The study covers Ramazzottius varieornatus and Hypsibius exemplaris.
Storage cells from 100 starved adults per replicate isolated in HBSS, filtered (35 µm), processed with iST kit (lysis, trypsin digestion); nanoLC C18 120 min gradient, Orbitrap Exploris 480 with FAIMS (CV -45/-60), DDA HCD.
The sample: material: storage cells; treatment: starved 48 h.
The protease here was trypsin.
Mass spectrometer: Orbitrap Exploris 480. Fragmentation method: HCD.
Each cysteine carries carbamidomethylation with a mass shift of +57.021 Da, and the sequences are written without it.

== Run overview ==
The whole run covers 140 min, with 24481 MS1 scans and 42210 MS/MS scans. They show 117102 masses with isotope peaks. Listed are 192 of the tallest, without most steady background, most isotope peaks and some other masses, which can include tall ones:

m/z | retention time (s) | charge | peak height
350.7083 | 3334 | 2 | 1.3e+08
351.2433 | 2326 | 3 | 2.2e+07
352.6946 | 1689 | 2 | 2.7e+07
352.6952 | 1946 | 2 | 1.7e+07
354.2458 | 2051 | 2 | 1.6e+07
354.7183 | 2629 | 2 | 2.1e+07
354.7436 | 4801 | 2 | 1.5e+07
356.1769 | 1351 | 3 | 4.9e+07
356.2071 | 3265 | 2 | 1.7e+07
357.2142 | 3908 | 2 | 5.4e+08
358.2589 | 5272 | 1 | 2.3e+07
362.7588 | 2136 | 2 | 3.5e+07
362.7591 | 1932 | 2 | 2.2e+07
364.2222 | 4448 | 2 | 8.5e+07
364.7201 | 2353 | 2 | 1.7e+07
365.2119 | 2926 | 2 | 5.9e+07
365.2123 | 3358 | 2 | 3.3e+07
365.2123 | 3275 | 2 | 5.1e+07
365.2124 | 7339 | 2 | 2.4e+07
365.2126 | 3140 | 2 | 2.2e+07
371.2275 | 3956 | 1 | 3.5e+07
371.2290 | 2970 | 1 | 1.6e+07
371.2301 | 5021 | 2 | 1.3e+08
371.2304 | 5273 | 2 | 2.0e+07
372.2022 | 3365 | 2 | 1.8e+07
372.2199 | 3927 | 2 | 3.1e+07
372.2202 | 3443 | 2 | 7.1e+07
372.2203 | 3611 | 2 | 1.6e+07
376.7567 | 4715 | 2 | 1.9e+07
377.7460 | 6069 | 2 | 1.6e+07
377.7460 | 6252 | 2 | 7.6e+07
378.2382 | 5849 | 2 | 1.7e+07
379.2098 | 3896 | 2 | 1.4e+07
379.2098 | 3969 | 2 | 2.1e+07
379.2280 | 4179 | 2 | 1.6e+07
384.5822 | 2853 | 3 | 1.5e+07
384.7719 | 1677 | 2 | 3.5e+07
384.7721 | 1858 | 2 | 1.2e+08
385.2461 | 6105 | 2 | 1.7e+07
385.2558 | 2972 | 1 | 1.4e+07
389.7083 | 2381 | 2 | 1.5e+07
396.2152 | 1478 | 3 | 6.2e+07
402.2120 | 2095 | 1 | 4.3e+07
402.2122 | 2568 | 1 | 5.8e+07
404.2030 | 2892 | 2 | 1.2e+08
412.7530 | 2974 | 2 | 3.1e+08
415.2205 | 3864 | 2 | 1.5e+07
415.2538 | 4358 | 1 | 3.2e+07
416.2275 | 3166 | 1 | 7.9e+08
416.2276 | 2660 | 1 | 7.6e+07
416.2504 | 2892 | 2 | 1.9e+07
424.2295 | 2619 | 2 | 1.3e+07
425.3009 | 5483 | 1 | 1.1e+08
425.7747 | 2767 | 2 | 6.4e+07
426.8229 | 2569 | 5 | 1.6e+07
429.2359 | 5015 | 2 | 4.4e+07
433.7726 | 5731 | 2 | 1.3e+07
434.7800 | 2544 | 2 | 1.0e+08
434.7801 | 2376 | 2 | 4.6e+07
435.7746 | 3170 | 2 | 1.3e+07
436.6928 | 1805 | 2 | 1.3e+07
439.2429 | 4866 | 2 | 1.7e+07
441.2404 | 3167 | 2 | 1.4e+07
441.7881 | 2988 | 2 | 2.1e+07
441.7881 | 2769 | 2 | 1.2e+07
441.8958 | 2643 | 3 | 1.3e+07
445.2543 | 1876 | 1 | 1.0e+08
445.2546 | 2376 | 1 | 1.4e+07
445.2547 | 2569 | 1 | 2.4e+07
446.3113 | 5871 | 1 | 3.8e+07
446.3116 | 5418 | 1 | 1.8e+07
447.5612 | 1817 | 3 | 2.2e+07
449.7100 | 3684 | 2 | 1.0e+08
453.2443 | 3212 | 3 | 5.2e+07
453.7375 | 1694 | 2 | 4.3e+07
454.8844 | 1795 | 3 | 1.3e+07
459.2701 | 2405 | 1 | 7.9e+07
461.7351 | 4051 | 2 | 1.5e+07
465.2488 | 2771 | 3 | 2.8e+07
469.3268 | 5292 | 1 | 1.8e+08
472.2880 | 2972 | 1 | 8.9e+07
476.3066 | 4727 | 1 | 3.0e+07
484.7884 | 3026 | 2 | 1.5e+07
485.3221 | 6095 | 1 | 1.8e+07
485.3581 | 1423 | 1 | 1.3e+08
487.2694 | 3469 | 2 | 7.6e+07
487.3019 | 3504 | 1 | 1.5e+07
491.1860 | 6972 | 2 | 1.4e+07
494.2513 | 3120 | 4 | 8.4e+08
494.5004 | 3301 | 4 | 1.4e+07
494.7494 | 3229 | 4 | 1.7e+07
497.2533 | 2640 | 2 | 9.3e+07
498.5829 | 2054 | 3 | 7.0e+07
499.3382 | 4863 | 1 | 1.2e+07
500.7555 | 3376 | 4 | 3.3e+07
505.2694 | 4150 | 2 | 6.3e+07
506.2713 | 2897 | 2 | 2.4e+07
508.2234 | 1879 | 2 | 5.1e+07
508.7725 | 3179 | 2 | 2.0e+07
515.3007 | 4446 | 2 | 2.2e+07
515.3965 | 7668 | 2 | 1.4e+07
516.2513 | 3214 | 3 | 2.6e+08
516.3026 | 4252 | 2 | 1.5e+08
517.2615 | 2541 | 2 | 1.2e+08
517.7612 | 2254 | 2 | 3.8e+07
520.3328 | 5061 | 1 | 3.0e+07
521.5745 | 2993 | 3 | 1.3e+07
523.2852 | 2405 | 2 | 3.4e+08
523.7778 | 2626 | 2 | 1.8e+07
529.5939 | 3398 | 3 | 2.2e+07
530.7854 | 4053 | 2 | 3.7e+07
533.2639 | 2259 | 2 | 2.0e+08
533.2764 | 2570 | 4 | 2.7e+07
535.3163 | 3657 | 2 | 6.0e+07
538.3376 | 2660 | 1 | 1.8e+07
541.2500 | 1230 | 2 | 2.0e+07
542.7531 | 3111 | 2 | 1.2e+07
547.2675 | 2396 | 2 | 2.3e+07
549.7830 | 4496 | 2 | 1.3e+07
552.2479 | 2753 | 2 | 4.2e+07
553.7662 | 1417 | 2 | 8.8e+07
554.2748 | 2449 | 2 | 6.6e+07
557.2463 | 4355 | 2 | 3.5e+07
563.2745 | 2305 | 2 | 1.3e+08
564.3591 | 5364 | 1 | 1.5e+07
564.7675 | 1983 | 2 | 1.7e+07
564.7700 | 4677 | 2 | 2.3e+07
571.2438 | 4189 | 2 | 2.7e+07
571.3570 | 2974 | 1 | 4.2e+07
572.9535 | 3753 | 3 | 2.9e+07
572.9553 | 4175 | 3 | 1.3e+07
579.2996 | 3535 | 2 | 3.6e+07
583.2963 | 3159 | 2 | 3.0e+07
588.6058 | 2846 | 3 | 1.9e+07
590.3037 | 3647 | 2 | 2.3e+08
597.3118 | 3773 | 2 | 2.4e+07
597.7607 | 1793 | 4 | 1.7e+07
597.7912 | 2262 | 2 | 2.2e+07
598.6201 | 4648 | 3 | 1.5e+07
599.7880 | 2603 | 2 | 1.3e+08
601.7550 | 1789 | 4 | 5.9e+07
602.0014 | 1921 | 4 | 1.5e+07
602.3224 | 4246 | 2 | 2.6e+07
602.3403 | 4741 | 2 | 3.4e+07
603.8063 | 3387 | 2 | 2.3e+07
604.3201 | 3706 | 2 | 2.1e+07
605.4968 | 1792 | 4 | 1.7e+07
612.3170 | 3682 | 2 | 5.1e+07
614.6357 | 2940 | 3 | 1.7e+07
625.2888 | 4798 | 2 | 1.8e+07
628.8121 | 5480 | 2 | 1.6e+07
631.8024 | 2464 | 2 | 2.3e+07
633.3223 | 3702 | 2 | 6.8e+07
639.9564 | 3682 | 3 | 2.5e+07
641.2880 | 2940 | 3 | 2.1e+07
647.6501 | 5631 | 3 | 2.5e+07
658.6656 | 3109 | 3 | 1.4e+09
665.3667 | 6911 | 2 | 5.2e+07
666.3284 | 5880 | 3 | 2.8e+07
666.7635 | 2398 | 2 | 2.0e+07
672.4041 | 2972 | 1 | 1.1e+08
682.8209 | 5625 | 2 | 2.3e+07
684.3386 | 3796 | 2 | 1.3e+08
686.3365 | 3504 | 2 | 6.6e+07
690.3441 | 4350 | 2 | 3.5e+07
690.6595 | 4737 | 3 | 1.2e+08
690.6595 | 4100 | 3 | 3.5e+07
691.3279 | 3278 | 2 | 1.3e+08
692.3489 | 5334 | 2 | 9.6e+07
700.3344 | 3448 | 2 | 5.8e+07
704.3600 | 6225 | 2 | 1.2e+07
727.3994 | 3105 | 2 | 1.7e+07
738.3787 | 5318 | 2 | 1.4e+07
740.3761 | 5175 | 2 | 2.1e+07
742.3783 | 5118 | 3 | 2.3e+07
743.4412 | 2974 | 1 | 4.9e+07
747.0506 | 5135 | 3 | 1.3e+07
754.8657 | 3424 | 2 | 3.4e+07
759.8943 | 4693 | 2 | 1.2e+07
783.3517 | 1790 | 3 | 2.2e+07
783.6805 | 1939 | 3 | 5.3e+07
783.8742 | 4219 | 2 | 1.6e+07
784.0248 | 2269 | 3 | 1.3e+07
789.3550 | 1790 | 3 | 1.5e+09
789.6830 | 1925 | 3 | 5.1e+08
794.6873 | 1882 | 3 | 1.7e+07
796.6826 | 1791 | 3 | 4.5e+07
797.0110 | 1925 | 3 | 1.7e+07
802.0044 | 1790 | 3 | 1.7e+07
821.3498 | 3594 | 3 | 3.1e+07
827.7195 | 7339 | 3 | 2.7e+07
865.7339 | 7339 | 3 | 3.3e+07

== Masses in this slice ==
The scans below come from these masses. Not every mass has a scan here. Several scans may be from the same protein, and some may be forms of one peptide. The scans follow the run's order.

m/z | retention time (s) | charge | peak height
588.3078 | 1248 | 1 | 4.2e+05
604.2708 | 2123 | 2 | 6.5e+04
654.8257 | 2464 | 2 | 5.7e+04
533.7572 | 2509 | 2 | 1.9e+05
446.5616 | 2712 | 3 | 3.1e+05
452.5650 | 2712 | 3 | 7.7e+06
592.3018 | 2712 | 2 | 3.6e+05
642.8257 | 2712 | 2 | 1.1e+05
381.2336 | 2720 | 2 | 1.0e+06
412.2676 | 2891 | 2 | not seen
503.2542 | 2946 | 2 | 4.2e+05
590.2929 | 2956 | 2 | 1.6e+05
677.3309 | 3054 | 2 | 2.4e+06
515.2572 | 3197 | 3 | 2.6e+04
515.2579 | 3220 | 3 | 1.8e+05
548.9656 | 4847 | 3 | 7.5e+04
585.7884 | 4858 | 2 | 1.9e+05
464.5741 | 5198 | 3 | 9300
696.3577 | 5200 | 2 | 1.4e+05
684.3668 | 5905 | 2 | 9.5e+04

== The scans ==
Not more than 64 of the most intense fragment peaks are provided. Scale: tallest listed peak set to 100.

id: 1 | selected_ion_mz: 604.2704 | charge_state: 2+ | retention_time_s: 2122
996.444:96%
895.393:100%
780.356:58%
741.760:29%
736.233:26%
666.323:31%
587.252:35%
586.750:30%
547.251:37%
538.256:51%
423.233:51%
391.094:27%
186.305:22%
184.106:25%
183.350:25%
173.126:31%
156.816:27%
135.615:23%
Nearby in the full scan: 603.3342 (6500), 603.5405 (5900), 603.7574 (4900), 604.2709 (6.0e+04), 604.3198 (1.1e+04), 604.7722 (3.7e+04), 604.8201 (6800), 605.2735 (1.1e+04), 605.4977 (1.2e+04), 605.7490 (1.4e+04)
Peak annotations: a2 = 184.106 | y3 = 423.233 | y4 = 538.256 | y9++ = 547.251 | y5 = 666.323 | y6 = 780.356 | y7 = 895.393 | y8 = 996.444
Possible peptides:
1. NPTDNQDTFR (secure, 99%)
From: Uncharacterized protein (BV898_10022, A0A1W0WKN3)

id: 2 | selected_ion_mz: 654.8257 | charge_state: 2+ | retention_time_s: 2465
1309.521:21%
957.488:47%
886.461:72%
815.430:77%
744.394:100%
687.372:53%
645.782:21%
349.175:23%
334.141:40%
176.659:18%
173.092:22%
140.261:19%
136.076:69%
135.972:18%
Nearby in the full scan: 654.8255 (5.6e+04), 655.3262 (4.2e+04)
Peak annotations: immonium Y = 136.076 | internal-TA = 173.092 | b3-H2O = 334.141 | y3 = 349.175 | y6 = 687.372 | y7 = 744.394 | y8 = 815.430 | y9 = 886.461 | y10 = 957.488
Possible peptides:
1. YSTAAAGPQIDSK (secure, 99%)
From: 3-oxo-5alpha-steroid 4-dehydrogenase (NADP(+)) (BV898_07040, A0A1W0WUW3)

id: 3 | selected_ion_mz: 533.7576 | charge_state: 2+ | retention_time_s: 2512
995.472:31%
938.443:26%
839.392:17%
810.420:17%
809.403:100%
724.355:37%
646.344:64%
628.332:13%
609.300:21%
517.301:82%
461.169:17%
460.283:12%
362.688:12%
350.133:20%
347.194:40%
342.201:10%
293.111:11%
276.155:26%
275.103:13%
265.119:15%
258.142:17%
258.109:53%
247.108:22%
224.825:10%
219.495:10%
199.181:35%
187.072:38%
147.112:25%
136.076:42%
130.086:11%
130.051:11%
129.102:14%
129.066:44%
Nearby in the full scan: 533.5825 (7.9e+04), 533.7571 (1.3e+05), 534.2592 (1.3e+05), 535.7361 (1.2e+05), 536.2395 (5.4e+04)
Peak annotations: b2 = 129.066 | y1-H2O = 129.102 | y1-NH3 = 130.086 | immonium Y = 136.076 | y1 = 147.112 | internal-GE = 187.072 | b3 = 258.109 | y2-H2O = 258.142 | internal-EY-CO = 265.119 | internal-EY-H2O = 275.103 | y2 = 276.155 | internal-EY = 293.111 | y3 = 347.194 | internal-GEY = 350.133 | y4 = 460.283 | y5 = 517.301 | y6-H2O = 628.332 | y6 = 646.344 | y7 = 809.403 | y8 = 938.443 | y9 = 995.472
Possible peptides:
1. AGEYEGLAEK (secure, 99%)
From: Formimidoyltransferase-cyclodeaminase (BV898_10688, A0A1W0WJ66)

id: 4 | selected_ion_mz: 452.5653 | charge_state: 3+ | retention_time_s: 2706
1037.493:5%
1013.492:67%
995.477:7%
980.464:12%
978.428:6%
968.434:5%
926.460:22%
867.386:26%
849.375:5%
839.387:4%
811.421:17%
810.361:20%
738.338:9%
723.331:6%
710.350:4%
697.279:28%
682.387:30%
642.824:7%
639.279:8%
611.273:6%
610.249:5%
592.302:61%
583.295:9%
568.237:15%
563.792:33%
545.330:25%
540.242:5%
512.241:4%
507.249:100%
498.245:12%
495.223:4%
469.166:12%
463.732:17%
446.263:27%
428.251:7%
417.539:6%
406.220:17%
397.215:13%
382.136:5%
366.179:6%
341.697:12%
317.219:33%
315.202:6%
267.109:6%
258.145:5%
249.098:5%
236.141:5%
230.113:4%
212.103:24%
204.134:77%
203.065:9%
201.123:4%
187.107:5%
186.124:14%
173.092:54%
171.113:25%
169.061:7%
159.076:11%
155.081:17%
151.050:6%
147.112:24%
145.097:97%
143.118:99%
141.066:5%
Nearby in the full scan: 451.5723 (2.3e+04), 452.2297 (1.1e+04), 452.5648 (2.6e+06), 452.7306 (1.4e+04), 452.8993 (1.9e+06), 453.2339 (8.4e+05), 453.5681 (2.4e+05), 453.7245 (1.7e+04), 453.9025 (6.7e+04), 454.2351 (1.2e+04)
Peak annotations: internal-TG-H2O = 141.066 | internal-GL-CO = 143.118 | a2 = 145.097 | y1 = 147.112 | b2-H2O = 155.081 | internal-TG = 159.076 | internal-GL = 171.113 | b2 = 173.092 | y2-H2O = 186.124 | y2-NH3 = 187.107 | internal-LS = 201.123 | internal-SD = 203.065 | y2 = 204.134 | b3-H2O = 212.103 | b3 = 230.113 | internal-EH-H2O = 249.098 | internal-GLS = 258.145 | internal-EH = 267.109 | y3 = 317.219 | y6++ = 341.697 | internal-EHV = 366.179 | internal-DEH = 382.136 | y7-H2O++ = 397.215 | y7++ = 406.220 | y4-H2O = 428.251 | y4 = 446.263 | y8++ = 463.732 | internal-SDEH = 469.166 | internal-EHVE = 495.223 | y9-H2O++ = 498.245 | y9++ = 507.249 | y5 = 545.330 | y10++ = 563.792 | y11-H2O++ = 583.295 | y11++ = 592.302 | y12++ = 642.824 | y6 = 682.387 | y8 = 926.460 | y9-H2O = 995.477 | y9 = 1013.492
Possible peptides:
1. ATGLSDEHVEIGK (secure, 99%)
From: Retinitis pigmentosa 9 protein-like protein (BV898_12670, A0A1W0WD51)

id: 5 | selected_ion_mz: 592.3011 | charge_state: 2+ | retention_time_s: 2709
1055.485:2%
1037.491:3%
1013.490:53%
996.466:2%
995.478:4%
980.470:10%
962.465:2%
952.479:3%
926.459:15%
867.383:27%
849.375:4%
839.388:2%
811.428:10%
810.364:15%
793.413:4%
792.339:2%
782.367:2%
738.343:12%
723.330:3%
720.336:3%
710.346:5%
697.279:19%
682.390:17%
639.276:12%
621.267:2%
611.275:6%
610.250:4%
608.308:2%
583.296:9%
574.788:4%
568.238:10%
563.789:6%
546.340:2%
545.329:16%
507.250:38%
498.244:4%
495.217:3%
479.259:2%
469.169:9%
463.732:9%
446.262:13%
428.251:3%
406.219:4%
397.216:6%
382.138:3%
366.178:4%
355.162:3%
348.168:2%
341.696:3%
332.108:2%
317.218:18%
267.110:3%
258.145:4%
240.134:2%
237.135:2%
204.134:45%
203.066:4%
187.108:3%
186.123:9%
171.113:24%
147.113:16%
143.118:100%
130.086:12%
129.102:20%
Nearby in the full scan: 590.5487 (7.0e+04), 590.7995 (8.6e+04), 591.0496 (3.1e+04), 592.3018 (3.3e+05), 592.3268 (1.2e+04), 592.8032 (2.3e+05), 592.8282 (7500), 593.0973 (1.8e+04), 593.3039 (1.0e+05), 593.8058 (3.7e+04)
Relative to scan 4, the neutral mass is about 172.09 Da lighter. The two peak together, so the shorter may have broken off the longer in the ion source. The peaks in common include scan 4's y6, y6++, y7++, y8, y8++, y9, y9++ and y10++.
Peak annotations: y1-H2O = 129.102 | y1-NH3 = 130.086 | a2 = 143.118 | y1 = 147.113 | b2 = 171.113 | y2-H2O = 186.123 | y2-NH3 = 187.108 | internal-SD = 203.066 | y2 = 204.134 | internal-HV = 237.135 | b3-H2O = 240.134 | b3 = 258.145 | internal-EH = 267.110 | y3 = 317.218 | internal-SDE = 332.108 | y6++ = 341.696 | internal-EHV-H2O = 348.168 | b4-H2O = 355.162 | internal-EHV = 366.178 | internal-DEH = 382.138 | y7-H2O++ = 397.216 | y7++ = 406.219 | y4-H2O = 428.251 | y4 = 446.262 | y8++ = 463.732 | internal-SDEH = 469.169 | internal-HVEI = 479.259 | internal-EHVE = 495.217 | y9-H2O++ = 498.244 | y9++ = 507.250 | y5 = 545.329 | y10++ = 563.789 | p-H2O++ = 583.296 | a6 = 611.275 | b6-H2O = 621.267 | b6 = 639.276 | y6 = 682.390 | a7 = 710.346 | b7-H2O = 720.336 | b7 = 738.343 | y7-H2O = 793.413 | y7 = 811.428 | a8 = 839.388 | b8-H2O = 849.375 | b8 = 867.383 | y8 = 926.459 | a9 = 952.479 | b9-H2O = 962.465 | b9 = 980.470 | y9-H2O = 995.478 | y9-NH3 = 996.466 | y9 = 1013.490 | b10 = 1037.491
Possible peptides:
1. GLSDEHVEIGK (secure, 99%)
From: Retinitis pigmentosa 9 protein-like protein (BV898_12670, A0A1W0WD51)

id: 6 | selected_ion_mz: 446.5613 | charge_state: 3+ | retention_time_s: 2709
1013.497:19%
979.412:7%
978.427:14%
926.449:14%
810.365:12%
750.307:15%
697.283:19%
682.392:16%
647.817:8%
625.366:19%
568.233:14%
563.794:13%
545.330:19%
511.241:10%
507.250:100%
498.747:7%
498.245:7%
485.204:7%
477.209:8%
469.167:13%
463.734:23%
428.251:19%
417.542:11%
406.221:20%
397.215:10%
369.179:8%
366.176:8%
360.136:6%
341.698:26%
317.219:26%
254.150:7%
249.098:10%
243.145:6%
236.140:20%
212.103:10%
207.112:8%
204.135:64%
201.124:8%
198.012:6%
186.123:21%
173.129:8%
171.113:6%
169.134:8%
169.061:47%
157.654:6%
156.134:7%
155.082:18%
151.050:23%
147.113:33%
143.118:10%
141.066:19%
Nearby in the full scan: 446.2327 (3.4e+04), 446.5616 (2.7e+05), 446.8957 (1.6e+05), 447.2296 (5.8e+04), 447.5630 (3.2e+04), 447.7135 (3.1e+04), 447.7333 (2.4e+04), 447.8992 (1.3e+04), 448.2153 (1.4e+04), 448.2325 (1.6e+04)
Against scan 4, the neutral mass is about 18.01 Da lighter. The peaks in common include that scan's y6, y6++, y7++, y8, y8++, y9, y9++ and y10++. Moved by the same mass: scan 4's b2 to 155.082, b3 to 212.103.
Peak annotations: internal-T[Dehydrated]G = 141.066 | internal-GL-CO = 143.118 | y1 = 147.113 | b2 = 155.082 | internal-GL = 171.113 | internal-LS-CO = 173.129 | y2-H2O = 186.123 | internal-LS = 201.124 | y2 = 204.135 | b3 = 212.103 | internal-T[Dehydrated]GL-H2O = 236.140 | internal-T[Dehydrated]GL = 254.150 | y3 = 317.219 | y6++ = 341.698 | internal-EHV = 366.176 | y7-H2O++ = 397.215 | y7++ = 406.221 | y4-H2O = 428.251 | y8++ = 463.734 | internal-SDEH = 469.167 | y9-H2O++ = 498.245 | y9-H2O++ isotope = 498.747 | y9++ = 507.250 | b10++ = 511.241 | y5 = 545.330 | y10++ = 563.794 | y6 = 682.392 | y8 = 926.449 | y9 = 1013.497
Possible peptides:
1. AT[Dehydrated]GLSDEHVEIGK (probable, 85%)
From: Retinitis pigmentosa 9 protein-like protein (BV898_12670, A0A1W0WD51)

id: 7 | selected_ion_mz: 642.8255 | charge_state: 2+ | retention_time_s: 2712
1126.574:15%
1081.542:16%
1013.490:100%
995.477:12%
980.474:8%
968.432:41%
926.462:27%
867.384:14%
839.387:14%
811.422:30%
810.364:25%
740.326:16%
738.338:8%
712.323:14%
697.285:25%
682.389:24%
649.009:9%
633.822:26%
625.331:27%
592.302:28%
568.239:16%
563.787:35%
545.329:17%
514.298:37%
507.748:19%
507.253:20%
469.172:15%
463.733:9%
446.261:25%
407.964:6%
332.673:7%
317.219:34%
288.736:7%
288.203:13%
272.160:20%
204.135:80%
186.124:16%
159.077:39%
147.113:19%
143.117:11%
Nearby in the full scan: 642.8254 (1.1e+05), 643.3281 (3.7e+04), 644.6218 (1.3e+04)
Relative to scan 4, the neutral mass is about 71.04 Da lighter. The two peak together, so the shorter may have broken off the longer in the ion source. Shared peaks include scan 4's y5, y6, y8, y8++, y9, y9++, y10++ and y11++. Moved by the same mass: that scan's b3 to 159.077 (b2 here).
Peak annotations: y1 = 147.113 | b2 = 159.077 | y2-H2O = 186.124 | y2 = 204.135 | b3 = 272.160 | y3 = 317.219 | y4 = 446.261 | y8++ = 463.733 | y9++ = 507.253 | y5 = 545.329 | y10++ = 563.787 | y11++ = 592.302 | p-H2O++ = 633.822 | y6 = 682.389 | a7 = 712.323 | b7 = 740.326 | b8 = 839.387 | y8 = 926.462 | b9 = 968.432 | y9-H2O = 995.477 | y9 = 1013.490 | y10 = 1126.574
Possible peptides:
1. TGLSDEHVEIGK (secure, 99%)
From: Retinitis pigmentosa 9 protein-like protein (BV898_12670, A0A1W0WD51)

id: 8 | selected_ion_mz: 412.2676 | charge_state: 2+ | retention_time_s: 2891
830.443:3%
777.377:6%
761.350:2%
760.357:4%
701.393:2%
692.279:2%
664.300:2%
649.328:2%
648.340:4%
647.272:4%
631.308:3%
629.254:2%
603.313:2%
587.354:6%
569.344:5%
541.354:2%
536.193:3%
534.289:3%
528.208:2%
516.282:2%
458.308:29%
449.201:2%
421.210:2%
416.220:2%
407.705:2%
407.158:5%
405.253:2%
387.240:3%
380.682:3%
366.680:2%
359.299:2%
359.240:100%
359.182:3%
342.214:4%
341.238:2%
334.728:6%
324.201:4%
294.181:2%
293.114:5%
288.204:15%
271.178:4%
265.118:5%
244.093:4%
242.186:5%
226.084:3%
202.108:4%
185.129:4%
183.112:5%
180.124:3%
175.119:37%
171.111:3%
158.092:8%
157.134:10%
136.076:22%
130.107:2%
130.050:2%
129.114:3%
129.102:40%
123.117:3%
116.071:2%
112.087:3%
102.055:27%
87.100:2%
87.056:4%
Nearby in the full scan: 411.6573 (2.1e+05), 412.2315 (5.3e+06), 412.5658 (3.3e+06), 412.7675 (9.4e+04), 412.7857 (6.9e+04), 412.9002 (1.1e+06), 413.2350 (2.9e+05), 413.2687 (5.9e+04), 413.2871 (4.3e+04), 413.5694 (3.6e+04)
Peak annotations: nothing assigned
Possible peptides: no peptide assigned

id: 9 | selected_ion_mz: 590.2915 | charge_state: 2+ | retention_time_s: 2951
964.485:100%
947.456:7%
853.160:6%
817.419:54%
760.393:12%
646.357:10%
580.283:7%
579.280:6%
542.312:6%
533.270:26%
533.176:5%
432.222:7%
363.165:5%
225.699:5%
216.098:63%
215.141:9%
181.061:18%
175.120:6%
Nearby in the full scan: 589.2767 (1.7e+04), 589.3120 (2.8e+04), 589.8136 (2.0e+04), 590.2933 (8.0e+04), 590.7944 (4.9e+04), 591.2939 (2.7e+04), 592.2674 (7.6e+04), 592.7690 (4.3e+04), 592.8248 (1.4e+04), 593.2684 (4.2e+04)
Peak annotations: y1 = 175.120 | internal-IT = 215.141 | b2 = 216.098 | b3 = 363.165 | y3 = 432.222 | y4 = 533.270 | y5 = 646.357 | y6 = 760.393 | y7 = 817.419 | y8-NH3 = 947.456 | y8 = 964.485
Possible peptides:
1. SQFGNITQER (secure, 99%)
From: Dolichyl-diphosphooligosaccharide--protein glycosyltransferase subunit DAD1 (BV898_14347, A0A9X6N8Q8)

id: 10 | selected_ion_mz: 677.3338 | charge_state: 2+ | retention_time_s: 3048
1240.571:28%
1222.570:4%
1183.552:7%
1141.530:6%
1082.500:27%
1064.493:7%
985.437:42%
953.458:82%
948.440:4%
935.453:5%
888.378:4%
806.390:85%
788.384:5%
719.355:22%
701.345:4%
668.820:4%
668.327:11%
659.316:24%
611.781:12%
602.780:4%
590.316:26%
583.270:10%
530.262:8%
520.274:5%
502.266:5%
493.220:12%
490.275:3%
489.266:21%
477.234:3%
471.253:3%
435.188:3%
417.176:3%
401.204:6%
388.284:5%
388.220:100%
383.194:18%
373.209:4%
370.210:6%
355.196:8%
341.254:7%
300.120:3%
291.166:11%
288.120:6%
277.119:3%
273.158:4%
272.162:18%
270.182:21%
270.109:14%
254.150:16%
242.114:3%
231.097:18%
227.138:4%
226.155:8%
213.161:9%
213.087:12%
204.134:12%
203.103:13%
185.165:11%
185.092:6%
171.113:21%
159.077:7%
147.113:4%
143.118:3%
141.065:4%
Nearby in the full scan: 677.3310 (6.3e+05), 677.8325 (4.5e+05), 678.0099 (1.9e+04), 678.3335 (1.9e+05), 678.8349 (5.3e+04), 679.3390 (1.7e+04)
Peak annotations: internal-GT-H2O = 141.065 | a2 = 143.118 | y1 = 147.113 | internal-GT = 159.077 | b2 = 171.113 | internal-PS = 185.092 | internal-TT = 203.103 | y2 = 204.134 | internal-TE-H2O = 213.087 | internal-TE = 231.097 | internal-PSG = 242.114 | b3-H2O = 254.150 | internal-GTE-H2O = 270.109 | b3 = 272.162 | y3-H2O = 273.158 | internal-EF = 277.119 | internal-GTE = 288.120 | y3 = 291.166 | y4-H2O = 370.210 | a4 = 373.209 | b4-H2O = 383.194 | y4 = 388.220 | b4 = 401.204 | internal-GTEF = 435.188 | y5-H2O = 471.253 | y9++ = 477.234 | y5 = 489.266 | b5-H2O = 530.262 | y11-H2O++ = 583.270 | y6 = 590.316 | y12-H2O++ = 611.781 | p-H2O++ = 668.327 | p-NH3++ = 668.820 | y7-H2O = 701.345 | y7 = 719.355 | y8-H2O = 788.384 | y8 = 806.390 | y9-H2O = 935.453 | b9-H2O = 948.440 | y9 = 953.458 | y10-H2O = 1064.493 | y10 = 1082.500 | y11 = 1183.552 | y12-H2O = 1222.570 | y12 = 1240.571
Possible peptides:
1. LGTEFSETTPSGK (secure, 99%)
From: Retinitis pigmentosa 9 protein-like protein (BV898_12670, A0A1W0WD51)

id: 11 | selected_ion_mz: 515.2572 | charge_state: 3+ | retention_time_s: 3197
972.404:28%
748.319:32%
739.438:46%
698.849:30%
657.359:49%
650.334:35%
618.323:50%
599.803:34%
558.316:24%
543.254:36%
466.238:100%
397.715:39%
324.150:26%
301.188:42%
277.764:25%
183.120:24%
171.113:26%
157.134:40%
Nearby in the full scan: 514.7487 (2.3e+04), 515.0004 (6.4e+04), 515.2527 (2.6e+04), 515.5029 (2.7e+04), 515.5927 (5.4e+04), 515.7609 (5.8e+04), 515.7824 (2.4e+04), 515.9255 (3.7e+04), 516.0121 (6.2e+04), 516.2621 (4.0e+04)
Peak annotations: y3 = 301.188 | y13+++ = 466.238 | y10++ = 543.254 | y11++ = 599.803 | y12-CH4SO++ = 618.323 | y12++ = 650.334 | y13++ = 698.849 | y7 = 748.319 | y9 = 972.404
Possible peptides:
1. FPTLISHGENM[Oxidation]PGK (secure, 99%)
From: Ribosomal protein (BV898_09870, A0A1W0WL61)

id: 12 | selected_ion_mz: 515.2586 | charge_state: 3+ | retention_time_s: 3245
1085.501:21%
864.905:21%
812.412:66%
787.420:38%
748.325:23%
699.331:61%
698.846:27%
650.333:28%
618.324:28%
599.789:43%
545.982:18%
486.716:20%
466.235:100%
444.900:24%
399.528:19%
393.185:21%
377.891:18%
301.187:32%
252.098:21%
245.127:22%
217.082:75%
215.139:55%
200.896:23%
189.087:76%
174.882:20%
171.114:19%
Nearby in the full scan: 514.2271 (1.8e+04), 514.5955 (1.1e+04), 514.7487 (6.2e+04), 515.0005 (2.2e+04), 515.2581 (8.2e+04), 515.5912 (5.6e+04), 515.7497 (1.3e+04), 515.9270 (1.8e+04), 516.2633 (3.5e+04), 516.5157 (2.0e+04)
Same precursor as scan 11. The peaks in common include scan 11's y3, y7, y11++, y12++, y13++ and y13+++.
Peak annotations: b2 = 245.127 | y3 = 301.187 | y13+++ = 466.235 | y9++ = 486.716 | y11++ = 599.789 | y12-CH4SO++ = 618.324 | y12++ = 650.333 | y13++ = 698.846 | b13++ = 699.331 | y7 = 748.325 | y10 = 1085.501
Possible peptides:
1. FPTLISHGENM[Oxidation]PGK (secure, 99%)
From: Ribosomal protein (BV898_09870, A0A1W0WL61)

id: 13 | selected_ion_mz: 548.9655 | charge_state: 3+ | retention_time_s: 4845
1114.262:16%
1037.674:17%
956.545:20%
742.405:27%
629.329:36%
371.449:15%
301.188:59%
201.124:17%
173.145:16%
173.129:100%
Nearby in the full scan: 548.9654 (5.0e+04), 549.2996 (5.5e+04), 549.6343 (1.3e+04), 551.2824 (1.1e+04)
Peak annotations: a2 = 173.129 | b2 = 201.124 | y3 = 301.188 | y6 = 629.329 | y7 = 742.405 | y9 = 956.545
Possible peptides:
1. SISATTGATLLNVDPGK (probable, 90%)
From: Formimidoyltransferase-cyclodeaminase (BV898_10688, A0A1W0WJ66)

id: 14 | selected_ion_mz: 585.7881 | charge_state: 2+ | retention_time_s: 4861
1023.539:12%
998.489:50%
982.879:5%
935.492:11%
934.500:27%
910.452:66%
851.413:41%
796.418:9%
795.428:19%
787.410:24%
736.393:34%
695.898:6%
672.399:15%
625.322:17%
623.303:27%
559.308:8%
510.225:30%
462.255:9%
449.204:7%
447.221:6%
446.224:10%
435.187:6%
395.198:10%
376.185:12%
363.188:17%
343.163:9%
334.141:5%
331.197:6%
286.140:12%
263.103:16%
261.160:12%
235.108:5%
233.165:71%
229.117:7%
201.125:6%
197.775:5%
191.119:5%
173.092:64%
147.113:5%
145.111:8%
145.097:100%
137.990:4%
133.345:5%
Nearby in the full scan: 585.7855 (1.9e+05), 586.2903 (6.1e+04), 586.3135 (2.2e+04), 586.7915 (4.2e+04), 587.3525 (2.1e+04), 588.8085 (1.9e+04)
Peak annotations: a2 = 145.097 | y1 = 147.113 | b2 = 173.092 | internal-DL-CO = 201.125 | internal-DL = 229.117 | internal-FD-CO = 235.108 | internal-FD = 263.103 | y3-CH4SO = 331.197 | internal-AFD = 334.141 | internal-FDL = 376.185 | y3 = 395.198 | b4 = 435.187 | y4-CH4SO = 446.224 | internal-AFDL = 447.221 | y4 = 510.225 | y5-CH4SO = 559.308 | y5 = 623.303 | y6-CH4SO = 672.399 | y6 = 736.393 | y7 = 851.413 | y8 = 998.489
Possible peptides:
1. TAFDLIDM[Oxidation]TK (secure, 99%)
From: Formimidoyltransferase-cyclodeaminase (BV898_10688, A0A1W0WJ66)

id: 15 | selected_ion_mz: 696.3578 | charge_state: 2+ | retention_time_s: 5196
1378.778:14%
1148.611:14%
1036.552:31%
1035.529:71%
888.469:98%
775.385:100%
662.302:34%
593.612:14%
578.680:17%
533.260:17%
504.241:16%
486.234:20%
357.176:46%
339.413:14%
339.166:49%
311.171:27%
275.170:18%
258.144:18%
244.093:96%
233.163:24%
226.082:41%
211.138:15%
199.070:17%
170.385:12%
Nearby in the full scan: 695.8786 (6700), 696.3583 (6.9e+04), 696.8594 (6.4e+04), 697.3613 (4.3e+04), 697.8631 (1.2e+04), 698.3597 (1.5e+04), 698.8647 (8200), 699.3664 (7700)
Peak annotations: b2-H2O = 226.082 | b2 = 244.093 | y2-NH3 = 258.144 | y2 = 275.170 | b3-H2O = 339.166 | b3 = 357.176 | b4-H2O = 486.234 | b4 = 504.241 | y4 = 533.260 | y5 = 662.302 | y6 = 775.385 | y7 = 888.469 | y8 = 1035.529 | y9 = 1148.611
Possible peptides:
1. ENLFILEEEQK (secure, 99%)
From: Formimidoyltransferase-cyclodeaminase (BV898_10688, A0A1W0WJ66)

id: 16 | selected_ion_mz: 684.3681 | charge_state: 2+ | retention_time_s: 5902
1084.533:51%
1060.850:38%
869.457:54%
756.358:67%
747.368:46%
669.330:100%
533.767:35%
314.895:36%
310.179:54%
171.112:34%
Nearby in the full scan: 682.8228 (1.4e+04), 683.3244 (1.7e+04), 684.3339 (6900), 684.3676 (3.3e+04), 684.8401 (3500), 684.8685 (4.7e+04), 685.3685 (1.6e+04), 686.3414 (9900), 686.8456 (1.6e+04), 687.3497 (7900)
Peak annotations: b2 = 171.112 | y2 = 310.179 | y9-H2O++ = 533.767 | y5 = 669.330 | y6 = 756.358 | y7 = 869.457 | y9 = 1084.533
Possible peptides:
1. LGLNTLSPFDYK (probable, 90%)
From: Formimidoyltransferase-cyclodeaminase (BV898_10688, A0A1W0WJ66)

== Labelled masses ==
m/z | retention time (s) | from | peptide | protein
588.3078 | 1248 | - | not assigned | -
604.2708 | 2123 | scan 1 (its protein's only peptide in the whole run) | NPTDNQDTFR | Uncharacterized protein (A0A1W0WKN3) (rests on one peptide)
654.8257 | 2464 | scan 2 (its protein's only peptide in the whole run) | YSTAAAGPQIDSK | 3-oxo-5alpha-steroid 4-dehydrogenase (NADP(+)) (A0A1W0WUW3) (rests on one peptide)
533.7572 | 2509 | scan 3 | AGEYEGLAEK | Formimidoyltransferase-cyclodeaminase (A0A1W0WJ66)
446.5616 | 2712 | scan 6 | AT[Dehydrated]GLSDEHVEIGK | Retinitis pigmentosa 9 protein-like protein (A0A1W0WD51)
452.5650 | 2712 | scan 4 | ATGLSDEHVEIGK | Retinitis pigmentosa 9 protein-like protein (A0A1W0WD51)
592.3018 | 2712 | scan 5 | GLSDEHVEIGK | Retinitis pigmentosa 9 protein-like protein (A0A1W0WD51)
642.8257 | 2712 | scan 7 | TGLSDEHVEIGK | Retinitis pigmentosa 9 protein-like protein (A0A1W0WD51)
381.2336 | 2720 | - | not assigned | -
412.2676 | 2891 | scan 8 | not assigned | -
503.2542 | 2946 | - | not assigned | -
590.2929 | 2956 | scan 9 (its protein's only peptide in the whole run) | SQFGNITQER | Dolichyl-diphosphooligosaccharide--protein glycosyltransferase subunit DAD1 (A0A9X6N8Q8) (rests on one peptide)
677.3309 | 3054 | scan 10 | LGTEFSETTPSGK | Retinitis pigmentosa 9 protein-like protein (A0A1W0WD51)
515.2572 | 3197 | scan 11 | FPTLISHGENM[Oxidation]PGK | Ribosomal protein (A0A1W0WL61)
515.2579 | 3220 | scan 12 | FPTLISHGENM[Oxidation]PGK | Ribosomal protein (A0A1W0WL61)
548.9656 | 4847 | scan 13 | SISATTGATLLNVDPGK | Formimidoyltransferase-cyclodeaminase (A0A1W0WJ66)
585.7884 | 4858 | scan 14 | TAFDLIDM[Oxidation]TK | Formimidoyltransferase-cyclodeaminase (A0A1W0WJ66)
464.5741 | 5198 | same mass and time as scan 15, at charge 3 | ENLFILEEEQK | Formimidoyltransferase-cyclodeaminase (A0A1W0WJ66)
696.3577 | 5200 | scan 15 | ENLFILEEEQK | Formimidoyltransferase-cyclodeaminase (A0A1W0WJ66)
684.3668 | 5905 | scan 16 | LGLNTLSPFDYK | Formimidoyltransferase-cyclodeaminase (A0A1W0WJ66)

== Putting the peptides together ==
- Scans 3, 13, 14, 15 and 16: 5 peptides of Formimidoyltransferase-cyclodeaminase (BV898_10688, A0A1W0WJ66). These scans cover residues 76-92, 118-127, 193-202, 338-348 and 356-367 of its 594 residues.
- Scans 4, 5, 6, 7 and 10: 4 peptides of Retinitis pigmentosa 9 protein-like protein (BV898_12670, A0A1W0WD51). These scans cover residues 244-256 and 288-300 of its 354 residues.